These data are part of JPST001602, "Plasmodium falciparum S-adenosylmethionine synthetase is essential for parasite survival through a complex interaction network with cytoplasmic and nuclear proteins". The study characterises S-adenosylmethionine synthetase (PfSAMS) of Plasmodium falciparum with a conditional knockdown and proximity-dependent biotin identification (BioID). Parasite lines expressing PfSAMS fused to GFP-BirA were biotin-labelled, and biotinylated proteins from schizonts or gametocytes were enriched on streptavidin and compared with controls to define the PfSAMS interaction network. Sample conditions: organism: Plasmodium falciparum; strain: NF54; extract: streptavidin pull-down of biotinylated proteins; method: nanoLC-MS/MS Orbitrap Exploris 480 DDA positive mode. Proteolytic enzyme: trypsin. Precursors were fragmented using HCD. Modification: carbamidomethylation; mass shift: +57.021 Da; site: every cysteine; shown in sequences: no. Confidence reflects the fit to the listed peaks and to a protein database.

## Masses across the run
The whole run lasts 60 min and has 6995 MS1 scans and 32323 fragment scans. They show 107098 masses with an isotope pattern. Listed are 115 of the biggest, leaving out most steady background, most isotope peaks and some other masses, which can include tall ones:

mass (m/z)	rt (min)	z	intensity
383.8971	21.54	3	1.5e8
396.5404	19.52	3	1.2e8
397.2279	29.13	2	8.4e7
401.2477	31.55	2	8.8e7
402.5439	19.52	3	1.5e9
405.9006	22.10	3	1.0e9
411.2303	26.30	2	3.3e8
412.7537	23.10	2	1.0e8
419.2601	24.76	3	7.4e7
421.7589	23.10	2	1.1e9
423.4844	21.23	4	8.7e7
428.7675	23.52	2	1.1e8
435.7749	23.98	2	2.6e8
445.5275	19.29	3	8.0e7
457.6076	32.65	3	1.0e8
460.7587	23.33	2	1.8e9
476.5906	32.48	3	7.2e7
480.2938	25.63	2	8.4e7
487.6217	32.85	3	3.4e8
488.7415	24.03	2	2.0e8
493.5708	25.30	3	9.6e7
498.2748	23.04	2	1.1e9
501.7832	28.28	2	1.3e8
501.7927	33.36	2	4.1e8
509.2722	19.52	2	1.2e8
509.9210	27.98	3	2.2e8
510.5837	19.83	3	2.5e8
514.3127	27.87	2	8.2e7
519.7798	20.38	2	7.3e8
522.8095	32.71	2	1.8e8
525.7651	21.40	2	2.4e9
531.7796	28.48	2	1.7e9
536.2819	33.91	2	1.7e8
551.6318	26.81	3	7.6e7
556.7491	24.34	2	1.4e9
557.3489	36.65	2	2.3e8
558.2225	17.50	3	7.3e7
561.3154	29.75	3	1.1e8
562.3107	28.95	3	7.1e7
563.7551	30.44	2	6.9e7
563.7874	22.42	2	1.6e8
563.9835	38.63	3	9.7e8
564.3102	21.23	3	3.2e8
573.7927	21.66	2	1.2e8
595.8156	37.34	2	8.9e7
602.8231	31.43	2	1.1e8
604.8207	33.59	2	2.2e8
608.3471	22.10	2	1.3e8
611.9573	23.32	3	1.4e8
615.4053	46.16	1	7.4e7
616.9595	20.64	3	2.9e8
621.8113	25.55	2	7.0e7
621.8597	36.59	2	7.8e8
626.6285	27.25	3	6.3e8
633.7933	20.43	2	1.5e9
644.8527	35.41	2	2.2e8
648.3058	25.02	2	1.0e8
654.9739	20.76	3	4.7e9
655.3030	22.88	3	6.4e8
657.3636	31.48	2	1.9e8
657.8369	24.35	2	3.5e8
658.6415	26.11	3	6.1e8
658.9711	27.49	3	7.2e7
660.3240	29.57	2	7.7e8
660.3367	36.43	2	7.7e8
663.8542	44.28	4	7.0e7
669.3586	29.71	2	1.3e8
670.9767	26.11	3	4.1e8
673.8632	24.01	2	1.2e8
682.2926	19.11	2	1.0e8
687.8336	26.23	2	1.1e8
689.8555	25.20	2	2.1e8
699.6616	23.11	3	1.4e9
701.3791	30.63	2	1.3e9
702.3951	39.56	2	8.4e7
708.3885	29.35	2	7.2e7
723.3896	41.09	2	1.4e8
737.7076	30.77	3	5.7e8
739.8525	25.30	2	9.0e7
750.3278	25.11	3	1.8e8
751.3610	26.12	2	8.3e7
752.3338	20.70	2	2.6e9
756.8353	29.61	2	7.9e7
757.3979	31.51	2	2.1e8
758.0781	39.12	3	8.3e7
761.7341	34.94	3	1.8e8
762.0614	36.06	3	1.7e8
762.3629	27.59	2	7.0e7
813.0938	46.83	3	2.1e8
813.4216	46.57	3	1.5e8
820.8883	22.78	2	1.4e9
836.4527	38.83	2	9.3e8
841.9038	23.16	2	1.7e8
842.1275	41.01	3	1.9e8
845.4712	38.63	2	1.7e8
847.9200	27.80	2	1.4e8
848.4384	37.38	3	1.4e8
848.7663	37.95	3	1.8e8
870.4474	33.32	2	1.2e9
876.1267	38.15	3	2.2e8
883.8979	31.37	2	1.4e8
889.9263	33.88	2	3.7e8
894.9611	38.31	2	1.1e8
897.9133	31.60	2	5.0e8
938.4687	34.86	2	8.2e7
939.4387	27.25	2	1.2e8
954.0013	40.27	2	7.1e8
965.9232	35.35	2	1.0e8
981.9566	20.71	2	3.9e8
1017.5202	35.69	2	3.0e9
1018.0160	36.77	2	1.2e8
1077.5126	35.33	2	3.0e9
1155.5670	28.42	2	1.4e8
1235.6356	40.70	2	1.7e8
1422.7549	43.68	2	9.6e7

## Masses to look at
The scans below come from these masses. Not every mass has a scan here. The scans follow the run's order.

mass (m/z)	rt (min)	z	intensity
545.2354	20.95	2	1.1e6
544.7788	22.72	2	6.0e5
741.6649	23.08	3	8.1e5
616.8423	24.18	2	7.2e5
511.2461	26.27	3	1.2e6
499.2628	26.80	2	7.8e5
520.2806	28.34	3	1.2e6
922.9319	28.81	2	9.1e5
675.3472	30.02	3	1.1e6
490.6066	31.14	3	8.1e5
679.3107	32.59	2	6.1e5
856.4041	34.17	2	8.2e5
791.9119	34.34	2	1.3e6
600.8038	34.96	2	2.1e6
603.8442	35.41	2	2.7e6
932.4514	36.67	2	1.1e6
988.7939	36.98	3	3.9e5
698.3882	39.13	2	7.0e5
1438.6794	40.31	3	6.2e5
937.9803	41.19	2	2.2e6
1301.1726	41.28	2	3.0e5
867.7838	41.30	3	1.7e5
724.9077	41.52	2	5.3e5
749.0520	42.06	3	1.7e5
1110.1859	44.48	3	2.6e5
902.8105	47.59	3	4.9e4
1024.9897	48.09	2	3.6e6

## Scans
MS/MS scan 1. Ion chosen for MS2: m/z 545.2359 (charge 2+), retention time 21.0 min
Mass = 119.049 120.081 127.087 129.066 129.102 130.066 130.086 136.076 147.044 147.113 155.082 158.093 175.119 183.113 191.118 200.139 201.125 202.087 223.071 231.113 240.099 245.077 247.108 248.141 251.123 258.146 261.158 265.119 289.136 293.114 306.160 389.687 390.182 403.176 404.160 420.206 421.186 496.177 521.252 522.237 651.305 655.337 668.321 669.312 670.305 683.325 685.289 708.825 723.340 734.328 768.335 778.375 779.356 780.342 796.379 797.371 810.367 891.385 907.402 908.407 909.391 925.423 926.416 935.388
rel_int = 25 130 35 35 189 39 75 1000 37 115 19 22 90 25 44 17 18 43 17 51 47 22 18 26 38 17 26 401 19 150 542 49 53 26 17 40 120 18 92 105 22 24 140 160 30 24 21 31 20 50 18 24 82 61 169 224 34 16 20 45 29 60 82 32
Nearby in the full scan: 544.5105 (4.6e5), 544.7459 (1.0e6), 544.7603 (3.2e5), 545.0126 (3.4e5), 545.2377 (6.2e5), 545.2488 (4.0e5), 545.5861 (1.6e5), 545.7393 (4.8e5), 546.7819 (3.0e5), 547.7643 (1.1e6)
Candidate sequences:
- YEQFTN(deam)MR - 0.90
Peaks accounted for:
- 120.081: Imm-F
- 136.076: Imm-Y
- 158.093: y1-NH3
- 175.119: y1
- 265.119: a2
- 289.136: y2-NH3
- 293.114: b2
- 306.160: y2
- 390.182: y6-H2O^2+
- 403.176: y3-H2O
- 404.160: y3-NH3
- 421.186: y3
- 522.237: y4
- 651.305: y5-H2O
- 669.312: y5
- 779.356: y6-H2O
- 780.342: y6-NH3
- 797.371: y6
- 908.407: y7-H2O
- 909.391: y7-NH3
- 926.416: y7

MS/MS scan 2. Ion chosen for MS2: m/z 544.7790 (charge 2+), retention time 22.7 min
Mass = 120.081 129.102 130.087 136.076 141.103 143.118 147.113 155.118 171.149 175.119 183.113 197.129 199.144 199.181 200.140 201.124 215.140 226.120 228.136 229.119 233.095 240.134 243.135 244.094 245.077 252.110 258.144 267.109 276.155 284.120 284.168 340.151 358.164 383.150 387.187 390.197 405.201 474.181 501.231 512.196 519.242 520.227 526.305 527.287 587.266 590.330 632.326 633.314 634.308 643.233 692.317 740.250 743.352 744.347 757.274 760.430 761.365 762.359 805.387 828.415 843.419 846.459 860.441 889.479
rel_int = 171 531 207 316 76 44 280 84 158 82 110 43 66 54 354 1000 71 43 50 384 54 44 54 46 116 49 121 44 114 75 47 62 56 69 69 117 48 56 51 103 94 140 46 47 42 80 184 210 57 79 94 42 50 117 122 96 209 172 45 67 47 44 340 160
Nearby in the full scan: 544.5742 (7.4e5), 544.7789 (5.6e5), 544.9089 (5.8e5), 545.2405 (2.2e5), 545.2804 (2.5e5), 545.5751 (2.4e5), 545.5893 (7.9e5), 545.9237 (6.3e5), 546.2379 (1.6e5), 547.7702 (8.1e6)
Candidate sequences:
- DIVEIENEK - 0.99
Peaks accounted for:
- 129.102: y1-H2O
- 130.087: y1-NH3
- 147.113: y1
- 201.124: a2
- 215.140: int. EI-CO
- 229.119: b2
- 243.135: int. EI
- 244.094: int. EN
- 258.144: y2-H2O
- 276.155: y2
- 390.197: y3
- 501.231: y4-H2O
- 519.242: y4
- 632.326: y5
- 743.352: y6-H2O
- 744.347: y6-NH3
- 761.365: y6
- 843.419: y7-NH3
- 860.441: y7
Probably mixed in: MNHEMNIELDEEK [z=3] - b3 383.150, y3 405.201, b4 512.196, y4 520.227, y5 633.314, b5 643.233, b6 757.274

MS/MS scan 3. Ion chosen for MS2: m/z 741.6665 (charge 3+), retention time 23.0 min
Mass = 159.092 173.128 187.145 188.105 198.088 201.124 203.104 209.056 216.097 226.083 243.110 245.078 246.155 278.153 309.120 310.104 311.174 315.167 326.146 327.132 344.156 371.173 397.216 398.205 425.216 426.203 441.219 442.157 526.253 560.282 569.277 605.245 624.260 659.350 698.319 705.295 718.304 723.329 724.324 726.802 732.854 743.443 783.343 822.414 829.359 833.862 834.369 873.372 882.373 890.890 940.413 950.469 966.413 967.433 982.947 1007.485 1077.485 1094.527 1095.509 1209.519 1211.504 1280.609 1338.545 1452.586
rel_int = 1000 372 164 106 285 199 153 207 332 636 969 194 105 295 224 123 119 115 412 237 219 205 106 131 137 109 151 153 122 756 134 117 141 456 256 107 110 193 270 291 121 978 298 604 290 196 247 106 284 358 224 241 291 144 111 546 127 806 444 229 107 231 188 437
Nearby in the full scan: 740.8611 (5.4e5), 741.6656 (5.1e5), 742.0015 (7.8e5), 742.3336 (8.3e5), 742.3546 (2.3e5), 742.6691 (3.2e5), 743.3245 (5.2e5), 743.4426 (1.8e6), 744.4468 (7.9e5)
Candidate sequences:
- NQTVNTLNENEHMEQYMK - 0.99
Peaks accounted for:
- 226.083: b2-NH3
- 243.110: b2
- 278.153: y2
- 315.167: int. TVN
- 326.146: b3-H2O
- 327.132: b3-NH3
- 344.156: b3
- 425.216: b4-H2O
- 426.203: b4-NH3
- 441.219: y3
- 569.277: y4
- 605.245: y9^2+
- 698.319: y5
- 726.802: y11^2+
- 783.343: y12^2+
- 829.359: y6
- 833.862: y13^2+
- 834.369: y13^2+ M+1
- 882.373: y14-NH3^2+
- 890.890: y14^2+
- 940.413: y15^2+
- 966.413: y7
- 1209.519: y9
- 1338.545: y10
- 1452.586: y11

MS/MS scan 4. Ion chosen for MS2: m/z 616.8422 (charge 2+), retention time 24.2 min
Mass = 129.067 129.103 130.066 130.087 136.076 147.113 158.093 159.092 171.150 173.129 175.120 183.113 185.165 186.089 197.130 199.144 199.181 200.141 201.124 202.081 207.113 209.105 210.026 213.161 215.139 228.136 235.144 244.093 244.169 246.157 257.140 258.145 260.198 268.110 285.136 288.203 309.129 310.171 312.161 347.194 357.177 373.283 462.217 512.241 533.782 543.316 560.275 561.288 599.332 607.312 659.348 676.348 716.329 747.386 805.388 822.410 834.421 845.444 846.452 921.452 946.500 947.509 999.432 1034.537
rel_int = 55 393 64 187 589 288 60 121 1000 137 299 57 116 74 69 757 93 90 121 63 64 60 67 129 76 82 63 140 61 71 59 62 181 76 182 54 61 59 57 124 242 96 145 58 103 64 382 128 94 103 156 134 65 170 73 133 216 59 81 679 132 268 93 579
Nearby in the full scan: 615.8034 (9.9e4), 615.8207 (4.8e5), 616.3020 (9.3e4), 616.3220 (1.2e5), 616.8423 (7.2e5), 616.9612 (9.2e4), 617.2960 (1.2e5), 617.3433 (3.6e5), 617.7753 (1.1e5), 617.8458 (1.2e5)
Candidate sequences:
- VVISSATLDAEK - 0.99
Peaks accounted for:
- 129.103: y1-H2O
- 130.087: y1-NH3
- 147.113: y1
- 171.150: a2
- 173.129: int. IS-CO
- 183.113: int. IS-H2O
- 185.165: int. VI-CO
- 197.130: int. TL-H2O
- 199.144: b2
- 201.124: int. IS
- 213.161: int. VI
- 215.139: int. TL
- 258.145: y2-H2O
- 347.194: y3
- 462.217: y4
- 676.348: y6
- 747.386: y7
- 834.421: y8
- 921.452: y9
- 1034.537: y10

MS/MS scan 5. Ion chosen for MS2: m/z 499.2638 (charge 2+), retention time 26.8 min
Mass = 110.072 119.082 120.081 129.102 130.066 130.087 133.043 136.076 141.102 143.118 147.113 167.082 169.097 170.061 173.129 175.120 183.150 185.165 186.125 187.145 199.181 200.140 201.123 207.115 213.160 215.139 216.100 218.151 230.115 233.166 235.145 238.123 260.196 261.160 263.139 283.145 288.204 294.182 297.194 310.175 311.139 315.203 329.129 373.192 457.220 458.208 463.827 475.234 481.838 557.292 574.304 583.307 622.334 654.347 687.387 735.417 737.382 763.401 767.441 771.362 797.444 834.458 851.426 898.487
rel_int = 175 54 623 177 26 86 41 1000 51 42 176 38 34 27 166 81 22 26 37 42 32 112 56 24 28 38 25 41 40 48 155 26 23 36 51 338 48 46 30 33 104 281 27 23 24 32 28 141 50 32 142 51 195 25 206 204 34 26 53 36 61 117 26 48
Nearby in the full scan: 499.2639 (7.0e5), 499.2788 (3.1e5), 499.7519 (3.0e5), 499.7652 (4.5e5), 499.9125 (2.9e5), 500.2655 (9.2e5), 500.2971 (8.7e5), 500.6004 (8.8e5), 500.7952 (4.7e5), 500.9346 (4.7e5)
Candidate sequences:
- YFIVCPAK - 0.99
Peaks accounted for:
- 120.081: Imm-F
- 129.102: y1-H2O
- 130.087: y1-NH3
- 133.043: Imm-C(cam)
- 136.076: Imm-Y
- 141.102: int. PA-CO
- 147.113: y1
- 169.097: int. PA
- 185.165: int. IV-CO
- 200.140: y2-H2O
- 201.123: y2-NH3
- 213.160: int. IV
- 218.151: y2
- 233.166: int. FI-CO
- 238.123: y4^2+
- 261.160: int. FI
- 283.145: a2
- 297.194: y3-H2O
- 311.139: b2
- 315.203: y3
- 329.129: int. CPA
- 373.192: int. IVC
- 458.208: y4-NH3
- 475.234: y4
- 574.304: y5
- 687.387: y6
- 834.458: y7

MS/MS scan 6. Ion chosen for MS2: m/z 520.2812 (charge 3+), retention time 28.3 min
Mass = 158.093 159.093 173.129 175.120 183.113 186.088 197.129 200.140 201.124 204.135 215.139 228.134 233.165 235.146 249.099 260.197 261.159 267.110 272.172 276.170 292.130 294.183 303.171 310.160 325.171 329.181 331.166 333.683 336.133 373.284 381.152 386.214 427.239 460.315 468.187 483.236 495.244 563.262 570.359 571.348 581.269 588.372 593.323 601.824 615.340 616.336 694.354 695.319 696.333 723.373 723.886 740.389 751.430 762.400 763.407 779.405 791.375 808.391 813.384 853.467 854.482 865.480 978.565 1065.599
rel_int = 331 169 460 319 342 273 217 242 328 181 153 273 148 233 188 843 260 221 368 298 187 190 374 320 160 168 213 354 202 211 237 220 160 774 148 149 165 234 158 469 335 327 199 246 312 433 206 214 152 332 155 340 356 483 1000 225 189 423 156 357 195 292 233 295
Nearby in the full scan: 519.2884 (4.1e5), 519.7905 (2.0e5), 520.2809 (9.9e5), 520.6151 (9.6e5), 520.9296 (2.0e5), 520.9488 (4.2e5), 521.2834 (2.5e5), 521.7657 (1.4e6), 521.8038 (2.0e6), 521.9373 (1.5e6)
Candidate sequences:
- LNEHSLNYQSLLK - 0.99
Peaks accounted for:
- 200.140: a2
- 228.134: b2
- 260.197: y2
- 329.181: a3
- 373.284: y3
- 381.152: int. NEH
- 460.315: y4
- 468.187: int. NEHS
- 563.262: b5-H2O
- 570.359: y5-H2O
- 571.348: y5-NH3
- 581.269: b5
- 588.372: y5
- 593.323: y10-NH3^2+
- 601.824: y10^2+
- 694.354: b6
- 723.373: y12^2+
- 751.430: y6
- 791.375: b7-NH3
- 808.391: b7
- 865.480: y7
- 978.565: y8
- 1065.599: y9

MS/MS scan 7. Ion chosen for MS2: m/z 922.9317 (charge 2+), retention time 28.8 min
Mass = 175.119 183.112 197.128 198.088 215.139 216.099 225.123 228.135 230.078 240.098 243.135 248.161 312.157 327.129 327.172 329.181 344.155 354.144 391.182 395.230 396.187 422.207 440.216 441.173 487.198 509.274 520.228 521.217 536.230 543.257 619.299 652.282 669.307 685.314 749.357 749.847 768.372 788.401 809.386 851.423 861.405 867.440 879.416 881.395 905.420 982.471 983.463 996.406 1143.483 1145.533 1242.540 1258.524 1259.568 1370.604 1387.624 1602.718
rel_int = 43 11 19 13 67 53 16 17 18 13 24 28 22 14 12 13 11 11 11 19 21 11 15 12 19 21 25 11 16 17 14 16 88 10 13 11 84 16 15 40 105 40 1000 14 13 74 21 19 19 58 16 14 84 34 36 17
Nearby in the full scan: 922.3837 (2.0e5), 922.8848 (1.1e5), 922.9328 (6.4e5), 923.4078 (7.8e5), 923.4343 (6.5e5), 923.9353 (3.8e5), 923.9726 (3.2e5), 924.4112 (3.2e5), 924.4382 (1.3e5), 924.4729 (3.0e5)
Candidate sequences:
- ELSQQNYDVVCNFTK - 0.99
Peaks accounted for:
- 215.139: a2
- 225.123: b2-H2O
- 243.135: b2
- 248.161: y2
- 312.157: b3-H2O
- 329.181: int. LSQ
- 344.155: int. SQQ
- 395.230: y3
- 440.216: b4-H2O
- 509.274: y4
- 521.217: int. VCNF
- 652.282: y5-NH3
- 669.307: y5
- 685.314: y11-H2O^2+
- 749.357: y12-H2O^2+
- 749.847: y12-NH3^2+
- 768.372: y6
- 867.440: y7
- 982.471: y8
- 1145.533: y9
- 1242.540: y10-NH3
- 1259.568: y10
- 1370.604: y11-NH3
- 1387.624: y11
- 1602.718: y13

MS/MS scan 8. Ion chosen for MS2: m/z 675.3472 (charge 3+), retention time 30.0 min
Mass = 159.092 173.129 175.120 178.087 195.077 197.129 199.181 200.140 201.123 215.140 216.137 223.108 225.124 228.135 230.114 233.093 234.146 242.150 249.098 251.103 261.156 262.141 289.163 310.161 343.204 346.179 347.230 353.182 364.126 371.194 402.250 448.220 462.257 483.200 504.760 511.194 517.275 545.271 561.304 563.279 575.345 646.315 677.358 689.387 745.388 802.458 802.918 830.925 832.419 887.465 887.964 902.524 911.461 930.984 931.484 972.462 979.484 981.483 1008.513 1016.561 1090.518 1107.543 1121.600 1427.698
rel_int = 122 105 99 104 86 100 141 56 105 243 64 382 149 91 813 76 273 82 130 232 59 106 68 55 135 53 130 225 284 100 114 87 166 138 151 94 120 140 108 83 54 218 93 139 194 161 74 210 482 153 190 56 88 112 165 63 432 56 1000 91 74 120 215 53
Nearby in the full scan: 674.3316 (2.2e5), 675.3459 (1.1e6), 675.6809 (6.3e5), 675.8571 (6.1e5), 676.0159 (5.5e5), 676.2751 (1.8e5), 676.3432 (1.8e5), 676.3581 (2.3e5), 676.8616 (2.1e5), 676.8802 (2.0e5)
Candidate sequences:
- YSLGSQEDKDVLNIDISK - 0.99
Peaks accounted for:
- 216.137: y2-H2O
- 223.108: a2
- 233.093: b2-H2O
- 234.146: y2
- 251.103: b2
- 346.179: b3-H2O
- 347.230: y3
- 462.257: y4
- 575.345: y5
- 689.387: y6
- 802.458: y7
- 830.925: y15^2+
- 887.465: y16^2+
- 887.964: y16^2+ M+1
- 930.984: y17^2+
- 931.484: y17^2+ M+1
- 1016.561: y9
Probably mixed in: TQLPSFTSLSNR [z=2] - y1 175.120, b2 230.114, y2 289.163, y6 677.358, y8 911.461, y9 1008.513, y10 1121.600

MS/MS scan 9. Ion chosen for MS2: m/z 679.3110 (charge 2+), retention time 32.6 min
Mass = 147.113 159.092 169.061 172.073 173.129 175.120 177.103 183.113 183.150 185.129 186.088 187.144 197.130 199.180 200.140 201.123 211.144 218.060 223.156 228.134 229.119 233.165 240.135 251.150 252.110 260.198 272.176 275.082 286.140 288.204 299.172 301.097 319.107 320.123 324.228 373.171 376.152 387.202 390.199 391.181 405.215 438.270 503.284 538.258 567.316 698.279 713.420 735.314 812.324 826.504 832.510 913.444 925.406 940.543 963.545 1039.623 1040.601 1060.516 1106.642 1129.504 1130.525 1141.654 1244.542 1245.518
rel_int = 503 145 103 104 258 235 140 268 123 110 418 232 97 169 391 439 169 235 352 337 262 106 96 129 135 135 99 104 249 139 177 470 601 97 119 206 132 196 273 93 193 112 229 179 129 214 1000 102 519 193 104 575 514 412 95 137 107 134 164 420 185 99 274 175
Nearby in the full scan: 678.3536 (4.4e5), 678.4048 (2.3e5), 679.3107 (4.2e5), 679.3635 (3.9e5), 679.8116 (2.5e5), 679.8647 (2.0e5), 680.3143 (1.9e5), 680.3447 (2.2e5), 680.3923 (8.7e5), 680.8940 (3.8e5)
Candidate sequences:
- LDGFLNCFEDK - 0.99
Peaks accounted for:
- 147.113: y1
- 201.123: a2
- 229.119: b2
- 286.140: b3
- 320.123: int. DGF
- 373.171: y3-H2O
- 391.181: y3
- 538.258: y4
- 698.279: y5
- 812.324: y6
- 925.406: y7
- 1129.504: y9
- 1244.542: y10

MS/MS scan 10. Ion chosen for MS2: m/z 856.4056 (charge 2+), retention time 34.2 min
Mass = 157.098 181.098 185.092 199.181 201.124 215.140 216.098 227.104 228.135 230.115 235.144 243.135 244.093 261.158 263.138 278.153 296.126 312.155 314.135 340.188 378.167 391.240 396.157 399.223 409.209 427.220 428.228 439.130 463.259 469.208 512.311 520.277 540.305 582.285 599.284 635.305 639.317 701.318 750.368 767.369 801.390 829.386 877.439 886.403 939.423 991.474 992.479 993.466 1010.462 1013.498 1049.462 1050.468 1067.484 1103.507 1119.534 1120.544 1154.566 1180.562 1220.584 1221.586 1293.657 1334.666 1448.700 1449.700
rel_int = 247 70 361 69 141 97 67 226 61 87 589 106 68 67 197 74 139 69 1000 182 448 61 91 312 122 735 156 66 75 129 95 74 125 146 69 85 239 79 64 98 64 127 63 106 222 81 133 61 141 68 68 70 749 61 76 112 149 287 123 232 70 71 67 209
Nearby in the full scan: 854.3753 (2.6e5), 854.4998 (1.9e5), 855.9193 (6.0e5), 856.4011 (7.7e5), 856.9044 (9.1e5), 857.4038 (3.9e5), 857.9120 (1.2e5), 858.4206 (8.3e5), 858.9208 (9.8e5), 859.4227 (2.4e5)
Candidate sequences:
- YVDLTQDQ(deam)IDELMK - 0.85
Peaks accounted for:
- 235.144: a2
- 263.138: b2
- 278.153: y2
- 378.167: b3
- 391.240: y3
- 520.277: y4
- 635.305: y5
- 877.439: y7
- 992.479: y8
- 1103.507: y9-NH3
- 1120.544: y9
- 1221.586: y10
- 1334.666: y11
- 1449.700: y12

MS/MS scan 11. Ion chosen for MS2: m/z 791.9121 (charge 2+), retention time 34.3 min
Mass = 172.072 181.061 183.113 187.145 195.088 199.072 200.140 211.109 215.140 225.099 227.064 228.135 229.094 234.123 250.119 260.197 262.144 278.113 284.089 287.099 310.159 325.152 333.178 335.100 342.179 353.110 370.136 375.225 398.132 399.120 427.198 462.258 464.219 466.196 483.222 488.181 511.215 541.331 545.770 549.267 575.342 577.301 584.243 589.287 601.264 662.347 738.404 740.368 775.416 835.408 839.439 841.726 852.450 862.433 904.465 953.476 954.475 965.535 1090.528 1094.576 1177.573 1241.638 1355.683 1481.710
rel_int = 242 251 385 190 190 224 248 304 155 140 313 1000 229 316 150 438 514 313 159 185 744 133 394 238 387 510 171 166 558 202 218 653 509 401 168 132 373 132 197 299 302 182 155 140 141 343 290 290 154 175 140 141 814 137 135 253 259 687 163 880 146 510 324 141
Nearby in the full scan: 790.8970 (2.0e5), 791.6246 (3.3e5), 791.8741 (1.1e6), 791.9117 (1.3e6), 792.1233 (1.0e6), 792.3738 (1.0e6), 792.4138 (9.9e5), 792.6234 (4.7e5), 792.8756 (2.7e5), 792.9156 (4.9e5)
Candidate sequences:
- LNNFEINYISDIK - 0.99
Peaks accounted for:
- 200.140: a2
- 211.109: b2-NH3
- 228.135: b2
- 260.197: y2
- 325.152: b3-NH3
- 342.179: b3
- 375.225: y3
- 462.258: y4
- 575.342: y5
- 601.264: b5-NH3
- 738.404: y6
- 852.450: y7
- 965.535: y8
- 1094.576: y9
- 1241.638: y10
- 1355.683: y11

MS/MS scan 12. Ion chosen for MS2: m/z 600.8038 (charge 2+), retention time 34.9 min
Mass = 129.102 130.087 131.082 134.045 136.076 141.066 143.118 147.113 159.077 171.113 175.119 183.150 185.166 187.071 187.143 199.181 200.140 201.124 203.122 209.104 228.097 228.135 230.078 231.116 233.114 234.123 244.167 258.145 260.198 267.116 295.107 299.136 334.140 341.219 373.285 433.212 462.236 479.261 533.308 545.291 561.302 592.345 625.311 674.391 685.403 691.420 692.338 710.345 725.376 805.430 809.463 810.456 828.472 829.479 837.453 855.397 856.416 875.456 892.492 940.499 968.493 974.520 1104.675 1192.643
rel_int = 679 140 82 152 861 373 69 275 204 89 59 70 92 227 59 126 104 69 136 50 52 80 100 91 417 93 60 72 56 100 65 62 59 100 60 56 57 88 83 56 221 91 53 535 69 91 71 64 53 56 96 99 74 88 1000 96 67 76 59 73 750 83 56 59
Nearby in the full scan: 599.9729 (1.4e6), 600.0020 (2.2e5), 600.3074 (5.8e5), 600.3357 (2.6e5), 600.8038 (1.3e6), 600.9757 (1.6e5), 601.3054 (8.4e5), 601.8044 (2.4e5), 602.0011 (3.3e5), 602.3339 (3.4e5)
Candidate sequences:
- KGFEVIYMVD - 0.99
Peaks accounted for:
- 134.045: y1
- 136.076: Imm-Y
- 203.122: int. MV-CO
- 231.116: int. MV
- 233.114: y2
- 334.140: int. GFE
- 433.212: int. GFEV
- 462.236: b4
- 533.308: a5
- 561.302: b5
- 674.391: b6
- 837.453: b7
- 940.499: a8
- 968.493: b8

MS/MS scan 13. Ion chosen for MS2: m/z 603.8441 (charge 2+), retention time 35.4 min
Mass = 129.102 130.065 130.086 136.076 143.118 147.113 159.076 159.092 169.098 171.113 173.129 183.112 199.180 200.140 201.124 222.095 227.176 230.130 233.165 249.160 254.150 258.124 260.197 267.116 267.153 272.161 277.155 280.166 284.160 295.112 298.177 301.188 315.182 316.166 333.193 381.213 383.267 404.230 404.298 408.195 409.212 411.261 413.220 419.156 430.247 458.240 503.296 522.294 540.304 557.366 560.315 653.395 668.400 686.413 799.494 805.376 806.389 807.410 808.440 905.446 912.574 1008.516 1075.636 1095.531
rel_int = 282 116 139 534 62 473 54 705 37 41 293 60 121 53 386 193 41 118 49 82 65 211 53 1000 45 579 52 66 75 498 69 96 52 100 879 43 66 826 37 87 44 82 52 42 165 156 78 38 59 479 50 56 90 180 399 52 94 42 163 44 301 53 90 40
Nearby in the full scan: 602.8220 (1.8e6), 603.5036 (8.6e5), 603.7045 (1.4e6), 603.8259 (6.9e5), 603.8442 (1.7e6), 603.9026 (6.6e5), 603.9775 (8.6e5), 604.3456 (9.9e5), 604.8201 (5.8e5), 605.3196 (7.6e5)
Candidate sequences:
- MYIIEPSLIK - 0.99
Peaks accounted for:
- 129.102: y1-H2O
- 130.086: y1-NH3
- 136.076: Imm-Y
- 147.113: y1
- 260.197: y2
- 267.116: a2
- 280.166: int. PSL-H2O
- 295.112: b2
- 298.177: int. PSL
- 408.195: b3
- 411.261: int. PSLI
- 557.366: y5
- 668.400: y6-H2O
- 686.413: y6
- 799.494: y7
- 912.574: y8
- 1075.636: y9

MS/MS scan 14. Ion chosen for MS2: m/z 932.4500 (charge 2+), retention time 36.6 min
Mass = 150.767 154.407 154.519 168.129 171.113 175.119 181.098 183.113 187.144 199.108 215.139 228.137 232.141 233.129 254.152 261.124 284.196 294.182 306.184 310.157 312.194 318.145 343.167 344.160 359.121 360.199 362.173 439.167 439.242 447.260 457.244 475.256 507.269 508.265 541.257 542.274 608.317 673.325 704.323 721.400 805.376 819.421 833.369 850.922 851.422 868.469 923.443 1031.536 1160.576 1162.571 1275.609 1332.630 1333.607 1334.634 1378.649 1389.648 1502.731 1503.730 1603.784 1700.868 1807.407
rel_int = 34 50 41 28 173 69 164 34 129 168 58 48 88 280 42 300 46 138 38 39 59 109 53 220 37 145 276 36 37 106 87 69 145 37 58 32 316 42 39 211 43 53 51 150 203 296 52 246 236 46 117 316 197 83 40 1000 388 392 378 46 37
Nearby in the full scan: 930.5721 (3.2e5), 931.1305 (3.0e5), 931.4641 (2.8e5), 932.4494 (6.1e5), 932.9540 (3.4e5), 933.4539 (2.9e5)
Candidate sequences:
- YPTLGGDEYFITFQGR - 0.99
Peaks accounted for:
- 171.113: int. LG
- 175.119: y1
- 181.098: int. PT-H2O
- 187.144: int. TL-CO
- 199.108: int. PT
- 215.139: int. TL
- 228.137: int. LGG
- 232.141: y2
- 233.129: a2
- 261.124: b2
- 294.182: int. PTL-H2O
- 312.194: int. PTL
- 344.160: b3-H2O
- 359.121: int. GGDE
- 360.199: y3
- 362.173: b3
- 447.260: a4
- 457.244: b4-H2O
- 475.256: b4
- 507.269: y4
- 608.317: y5
- 704.323: b7
- 721.400: y6
- 805.376: a8
- 833.369: b8
- 850.922: y15^2+
- 851.422: y15^2+ M+1
- 868.469: y7
- 923.443: precursor-H2O^2+
- 1031.536: y8
- 1160.576: y9
- 1275.609: y10
- 1332.630: y11
- 1389.648: y12
- 1502.731: y13
- 1503.730: y13 M+1
- 1603.784: y14

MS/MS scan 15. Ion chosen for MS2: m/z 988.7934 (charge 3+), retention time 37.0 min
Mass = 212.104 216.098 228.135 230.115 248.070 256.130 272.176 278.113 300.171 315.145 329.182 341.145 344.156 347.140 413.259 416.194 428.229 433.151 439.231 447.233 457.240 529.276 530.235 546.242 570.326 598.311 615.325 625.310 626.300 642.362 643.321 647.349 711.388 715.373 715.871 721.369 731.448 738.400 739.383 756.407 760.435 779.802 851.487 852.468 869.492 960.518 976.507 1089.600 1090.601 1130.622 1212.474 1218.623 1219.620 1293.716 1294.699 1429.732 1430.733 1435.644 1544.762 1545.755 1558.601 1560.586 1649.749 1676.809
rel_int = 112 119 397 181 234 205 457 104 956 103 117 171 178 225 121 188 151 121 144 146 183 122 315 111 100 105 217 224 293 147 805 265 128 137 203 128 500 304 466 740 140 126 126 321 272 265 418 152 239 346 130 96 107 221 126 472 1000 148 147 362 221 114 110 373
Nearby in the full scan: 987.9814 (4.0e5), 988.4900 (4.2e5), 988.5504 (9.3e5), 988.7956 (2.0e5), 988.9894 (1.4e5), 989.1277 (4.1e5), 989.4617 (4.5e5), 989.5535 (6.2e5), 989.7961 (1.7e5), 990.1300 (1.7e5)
Candidate sequences:
- SCVMSGYTHGAEYDIYGINDPFLQVK - 0.90
Peaks accounted for:
- 248.070: b2
- 347.140: b3
- 647.349: y11^2+
- 731.448: y6
- 779.802: b14^2+
- 960.518: y8
- 1130.622: y10
- 1558.601: b14
Probably mixed in: IWMDPNEISEISLANSR [z=2] - b2 300.171, y4 447.233, b4 546.242, y7 760.435, y9 976.507, y10 1089.600, y13 1429.732, y14 1544.762

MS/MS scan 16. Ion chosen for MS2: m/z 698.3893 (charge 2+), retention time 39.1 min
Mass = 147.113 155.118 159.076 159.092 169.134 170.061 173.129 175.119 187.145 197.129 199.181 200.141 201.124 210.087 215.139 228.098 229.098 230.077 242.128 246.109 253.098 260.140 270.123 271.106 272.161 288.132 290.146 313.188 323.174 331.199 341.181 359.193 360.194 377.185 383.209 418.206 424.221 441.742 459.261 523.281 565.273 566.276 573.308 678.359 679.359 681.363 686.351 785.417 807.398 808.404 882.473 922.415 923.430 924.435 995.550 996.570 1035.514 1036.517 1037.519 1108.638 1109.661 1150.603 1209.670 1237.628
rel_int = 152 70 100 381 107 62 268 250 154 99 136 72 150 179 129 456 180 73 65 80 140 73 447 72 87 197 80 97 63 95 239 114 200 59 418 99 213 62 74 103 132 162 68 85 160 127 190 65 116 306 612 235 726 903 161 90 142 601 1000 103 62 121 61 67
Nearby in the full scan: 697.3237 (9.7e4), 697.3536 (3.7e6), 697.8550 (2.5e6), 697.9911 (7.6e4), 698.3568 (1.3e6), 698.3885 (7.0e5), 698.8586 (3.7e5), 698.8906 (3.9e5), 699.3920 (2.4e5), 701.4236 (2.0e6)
Candidate sequences:
- WTILPVYVNYK - 0.99
Peaks accounted for:
- 147.113: y1
- 159.092: Imm-W
- 260.140: a2
- 270.123: b2-H2O
- 288.132: b2
- 360.194: int. PVY
- 377.185: int. YVN
- 383.209: b3-H2O
- 424.221: y3
- 441.742: y7^2+
- 459.261: int. PVYV
- 523.281: y4
- 686.351: y5
- 785.417: y6
- 882.473: y7
- 995.550: y8
- 1108.638: y9
- 1209.670: y10
Probably mixed in: ASSIIDELFQDR [z=2] - b2 159.076, y1 175.119, b3 246.109, y2 290.146, b4 359.193, y3 418.206, y4 565.273, y5 678.359, y6 807.398, y8 1035.514

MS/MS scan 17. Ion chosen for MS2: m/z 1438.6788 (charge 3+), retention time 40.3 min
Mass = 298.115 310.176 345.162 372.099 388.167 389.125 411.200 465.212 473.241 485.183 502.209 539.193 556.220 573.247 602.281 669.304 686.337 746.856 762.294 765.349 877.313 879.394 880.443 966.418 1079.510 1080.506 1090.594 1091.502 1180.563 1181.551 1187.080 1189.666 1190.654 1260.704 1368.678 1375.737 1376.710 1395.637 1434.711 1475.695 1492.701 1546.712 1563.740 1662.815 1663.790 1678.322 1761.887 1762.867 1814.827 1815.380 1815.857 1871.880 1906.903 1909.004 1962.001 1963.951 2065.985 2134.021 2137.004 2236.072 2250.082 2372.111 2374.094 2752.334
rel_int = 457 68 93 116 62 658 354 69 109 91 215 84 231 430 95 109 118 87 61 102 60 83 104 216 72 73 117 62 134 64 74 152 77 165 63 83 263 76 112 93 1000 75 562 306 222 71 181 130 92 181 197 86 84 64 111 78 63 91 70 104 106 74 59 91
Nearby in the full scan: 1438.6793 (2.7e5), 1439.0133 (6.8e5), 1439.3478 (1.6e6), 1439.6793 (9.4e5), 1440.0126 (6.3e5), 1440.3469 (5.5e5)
Candidate sequences:
- NNCIAICNMENIDPLGIHTGDSIVVAPSQTLSNYEYYK - 0.99
Peaks accounted for:
- 310.176: y2
- 345.162: int. CIA
- 372.099: b3-NH3
- 388.167: int. NCI
- 389.125: b3
- 473.241: y3
- 485.183: b4-NH3
- 502.209: b4
- 556.220: b5-NH3
- 573.247: b5
- 602.281: y4
- 669.304: b6-NH3
- 686.337: b6
- 746.856: y12^2+
- 765.349: y5
- 879.394: y6
- 966.418: y7
- 1079.510: y8
- 1080.506: y8 M+1
- 1180.563: y9
- 1376.710: y25^2+
- 1395.637: y11
- 1475.695: y12-NH3
- 1492.701: y12
- 1546.712: y13-NH3
- 1563.740: y13
- 1662.815: y14
- 1761.887: y15
- 1814.827: y32^2+
- 1906.903: y34^2+
- 1962.001: y17
- 2134.021: y19
- 2372.111: y21
- 2752.334: y25

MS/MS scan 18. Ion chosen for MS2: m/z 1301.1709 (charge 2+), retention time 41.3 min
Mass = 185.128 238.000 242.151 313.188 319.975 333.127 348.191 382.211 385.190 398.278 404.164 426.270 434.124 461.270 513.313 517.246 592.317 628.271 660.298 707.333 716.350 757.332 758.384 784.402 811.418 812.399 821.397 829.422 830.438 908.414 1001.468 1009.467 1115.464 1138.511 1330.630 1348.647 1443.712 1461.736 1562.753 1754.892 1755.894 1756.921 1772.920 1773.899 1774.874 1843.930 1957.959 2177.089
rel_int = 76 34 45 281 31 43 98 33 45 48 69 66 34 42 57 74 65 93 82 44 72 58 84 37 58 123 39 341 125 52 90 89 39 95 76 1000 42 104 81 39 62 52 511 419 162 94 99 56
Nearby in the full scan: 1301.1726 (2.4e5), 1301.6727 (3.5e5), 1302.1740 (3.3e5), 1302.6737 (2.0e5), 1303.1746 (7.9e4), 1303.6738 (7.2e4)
Candidate sequences:
- ALQISMNAPLTIPIETSNDMINSK - 0.99
Peaks accounted for:
- 185.128: b2
- 242.151: int. LQ
- 313.188: b3
- 348.191: y3
- 398.278: a4
- 426.270: b4
- 461.270: y4
- 513.313: b5
- 592.317: y5
- 707.333: y6
- 758.384: b7
- 811.418: b8-H2O
- 812.399: b8-NH3
- 821.397: y7
- 829.422: b8
- 908.414: y8
- 1009.467: y9
- 1138.511: y10
- 1330.630: y12-H2O
- 1348.647: y12
- 1443.712: y13-H2O
- 1461.736: y13
- 1562.753: y14
- 1754.892: y16-H2O
- 1755.894: y16-NH3
- 1772.920: y16
- 1843.930: y17
- 1957.959: y18

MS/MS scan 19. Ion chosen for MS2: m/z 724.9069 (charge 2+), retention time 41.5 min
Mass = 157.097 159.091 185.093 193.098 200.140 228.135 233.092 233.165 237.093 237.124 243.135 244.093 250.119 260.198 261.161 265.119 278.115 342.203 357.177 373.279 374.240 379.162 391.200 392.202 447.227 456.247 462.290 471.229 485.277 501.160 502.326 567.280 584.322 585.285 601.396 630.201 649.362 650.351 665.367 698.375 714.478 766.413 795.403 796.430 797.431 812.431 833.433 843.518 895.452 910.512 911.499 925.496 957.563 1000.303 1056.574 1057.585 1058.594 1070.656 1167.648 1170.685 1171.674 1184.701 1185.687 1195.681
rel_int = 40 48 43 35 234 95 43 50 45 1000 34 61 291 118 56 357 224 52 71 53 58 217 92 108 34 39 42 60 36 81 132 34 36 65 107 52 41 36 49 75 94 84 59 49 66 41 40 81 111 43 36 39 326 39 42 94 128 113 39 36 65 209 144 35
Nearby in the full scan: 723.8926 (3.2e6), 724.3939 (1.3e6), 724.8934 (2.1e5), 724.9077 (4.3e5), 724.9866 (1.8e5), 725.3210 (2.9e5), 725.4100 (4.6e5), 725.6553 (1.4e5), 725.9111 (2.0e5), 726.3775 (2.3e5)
Candidate sequences:
- TYNINEIVEILK - 0.99
Peaks accounted for:
- 200.140: int. NI-CO
- 228.135: int. NI
- 237.124: a2
- 243.135: int. EI
- 244.093: int. NE
- 250.119: int. YN-CO
- 260.198: y2
- 265.119: b2
- 278.115: int. YN
- 342.203: int. EIV
- 357.177: int. INE
- 373.279: y3
- 379.162: b3
- 391.200: int. YNI
- 456.247: int. NEIV
- 502.326: y4
- 601.396: y5
- 665.367: y11-H2O^2+
- 714.478: y6
- 843.518: y7
- 957.563: y8
- 1070.656: y9
- 1167.648: y10-NH3
- 1184.701: y10

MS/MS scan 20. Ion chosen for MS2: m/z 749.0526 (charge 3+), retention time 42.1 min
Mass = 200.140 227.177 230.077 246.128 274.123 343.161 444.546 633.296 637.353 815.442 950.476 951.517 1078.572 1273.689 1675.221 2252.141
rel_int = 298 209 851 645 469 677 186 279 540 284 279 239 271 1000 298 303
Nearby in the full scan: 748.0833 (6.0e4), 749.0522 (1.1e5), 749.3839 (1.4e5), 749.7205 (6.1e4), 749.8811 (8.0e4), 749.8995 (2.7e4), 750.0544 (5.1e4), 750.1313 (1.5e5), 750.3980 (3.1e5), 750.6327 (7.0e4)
Candidate sequences:
- NDICIENIPIIHFENYLK - 0.90
Peaks accounted for:
- 227.177: int. II
- 230.077: b2
- 246.128: int. IC-CO
- 274.123: int. IC
- 343.161: b3
- 637.353: y10^2+
- 815.442: y13^2+
- 950.476: y7
- 1273.689: y10

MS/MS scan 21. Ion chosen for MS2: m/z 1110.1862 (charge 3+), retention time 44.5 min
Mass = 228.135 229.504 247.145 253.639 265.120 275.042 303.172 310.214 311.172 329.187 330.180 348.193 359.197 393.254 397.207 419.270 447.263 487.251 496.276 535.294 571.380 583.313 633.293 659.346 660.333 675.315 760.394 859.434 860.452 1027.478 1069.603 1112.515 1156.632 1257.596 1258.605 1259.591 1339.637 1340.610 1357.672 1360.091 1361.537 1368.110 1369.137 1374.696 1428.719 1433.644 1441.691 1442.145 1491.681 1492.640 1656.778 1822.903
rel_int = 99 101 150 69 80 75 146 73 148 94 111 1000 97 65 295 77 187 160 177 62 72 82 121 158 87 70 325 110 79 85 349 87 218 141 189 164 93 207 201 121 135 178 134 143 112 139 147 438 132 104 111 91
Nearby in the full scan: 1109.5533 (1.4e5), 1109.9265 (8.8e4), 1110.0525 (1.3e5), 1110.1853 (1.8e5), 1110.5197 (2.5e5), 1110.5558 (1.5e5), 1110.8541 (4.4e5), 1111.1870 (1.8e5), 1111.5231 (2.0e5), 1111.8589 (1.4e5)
Candidate sequences:
- SLFVFGGTDNSEDHSDVFSMSPLVTYVSYK - 0.90
Peaks accounted for:
- 247.145: int. FV
- 265.120: int. TY
- 310.214: int. PLV
- 330.180: b3-H2O
- 348.193: b3
- 397.207: y3
- 419.270: a4
- 447.263: b4
- 496.276: y4
- 535.294: y9^2+
- 659.346: y5
- 760.394: y6
- 859.434: y15-H2O^2+
- 1069.603: y9
- 1156.632: y10
- 1357.672: y12-NH3
- 1368.110: y25^2+
- 1374.696: y12
- 1822.903: y16

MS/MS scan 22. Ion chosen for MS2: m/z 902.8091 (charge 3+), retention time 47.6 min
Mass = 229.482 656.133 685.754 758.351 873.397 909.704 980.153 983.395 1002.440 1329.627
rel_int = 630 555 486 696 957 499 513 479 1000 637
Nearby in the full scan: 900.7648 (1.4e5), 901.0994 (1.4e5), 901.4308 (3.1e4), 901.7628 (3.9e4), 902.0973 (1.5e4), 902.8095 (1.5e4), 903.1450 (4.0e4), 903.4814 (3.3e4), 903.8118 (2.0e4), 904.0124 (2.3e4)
Candidate sequences:
- IKPTPIDEAISLVDIVEN(deam)CIFYR - 0.55
Peaks accounted for:
- 758.351: y5
- 873.397: y6
- 1002.440: y7
- 1329.627: y10

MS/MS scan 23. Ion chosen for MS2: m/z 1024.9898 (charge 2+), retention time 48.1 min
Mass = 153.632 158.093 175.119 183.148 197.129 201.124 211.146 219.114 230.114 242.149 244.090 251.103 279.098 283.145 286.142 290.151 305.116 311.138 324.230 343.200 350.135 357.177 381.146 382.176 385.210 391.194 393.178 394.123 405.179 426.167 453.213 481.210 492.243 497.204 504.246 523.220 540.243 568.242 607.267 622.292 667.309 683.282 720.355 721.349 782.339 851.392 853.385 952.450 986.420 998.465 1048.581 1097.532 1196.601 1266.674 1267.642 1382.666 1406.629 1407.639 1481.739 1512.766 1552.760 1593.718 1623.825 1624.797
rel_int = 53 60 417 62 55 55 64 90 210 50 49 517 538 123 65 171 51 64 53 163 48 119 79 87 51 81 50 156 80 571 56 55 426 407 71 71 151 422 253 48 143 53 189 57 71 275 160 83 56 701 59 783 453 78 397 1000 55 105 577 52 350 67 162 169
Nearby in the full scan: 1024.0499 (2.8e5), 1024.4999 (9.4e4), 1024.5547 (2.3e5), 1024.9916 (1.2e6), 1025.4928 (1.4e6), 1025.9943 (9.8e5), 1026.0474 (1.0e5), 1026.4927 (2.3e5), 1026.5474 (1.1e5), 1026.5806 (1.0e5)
Candidate sequences:
- DYFAAVDAVVFMIDTTDR - 0.99
Peaks accounted for:
- 158.093: y1-NH3
- 175.119: y1
- 219.114: int. FA
- 242.149: int. AAV
- 251.103: a2
- 279.098: b2
- 283.145: int. YF-CO
- 286.142: int. AVD
- 290.151: int. FAA
- 311.138: int. YF
- 357.177: int. AAVD
- 382.176: int. YFA
- 385.210: int. VDAV
- 391.194: y3
- 426.167: b3
- 453.213: int. YFAA
- 492.243: y4
- 497.204: b4
- 540.243: a5
- 568.242: b5
- 607.267: y5
- 667.309: b6
- 720.355: y6
- 782.339: b7
- 851.392: y7
- 952.450: b9
- 998.465: y8
- 1097.532: y9
- 1196.601: y10
- 1267.642: y11
- 1382.666: y12
- 1481.739: y13
- 1552.760: y14
- 1623.825: y15

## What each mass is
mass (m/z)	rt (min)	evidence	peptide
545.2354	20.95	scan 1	YEQFTN(deam)MR
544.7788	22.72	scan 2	DIVEIENEK
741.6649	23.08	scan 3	NQTVNTLNENEHMEQYMK
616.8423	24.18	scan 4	VVISSATLDAEK
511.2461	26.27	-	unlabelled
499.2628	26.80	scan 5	YFIVCPAK
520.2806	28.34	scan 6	LNEHSLNYQSLLK
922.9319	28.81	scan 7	ELSQQNYDVVCNFTK
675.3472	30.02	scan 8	YSLGSQEDKDVLNIDISK
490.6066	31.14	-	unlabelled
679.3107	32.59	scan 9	LDGFLNCFEDK
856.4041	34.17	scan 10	YVDLTQDQ(deam)IDELMK
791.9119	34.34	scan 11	LNNFEINYISDIK
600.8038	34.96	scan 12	KGFEVIYMVD
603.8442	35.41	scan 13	MYIIEPSLIK
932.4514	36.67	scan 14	YPTLGGDEYFITFQGR
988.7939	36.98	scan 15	SCVMSGYTHGAEYDIYGINDPFLQVK
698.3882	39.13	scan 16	WTILPVYVNYK
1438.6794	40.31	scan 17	NNCIAICNMENIDPLGIHTGDSIVVAPSQTLSNYEYYK
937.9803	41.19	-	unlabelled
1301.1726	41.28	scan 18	ALQISMNAPLTIPIETSNDMINSK
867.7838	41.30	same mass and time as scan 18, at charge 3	ALQISMNAPLTIPIETSNDMINSK
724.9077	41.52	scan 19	TYNINEIVEILK
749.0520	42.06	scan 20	NDICIENIPIIHFENYLK
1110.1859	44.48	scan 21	SLFVFGGTDNSEDHSDVFSMSPLVTYVSYK
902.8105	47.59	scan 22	IKPTPIDEAISLVDIVEN(deam)CIFYR (uncertain)
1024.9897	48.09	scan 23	DYFAAVDAVVFMIDTTDR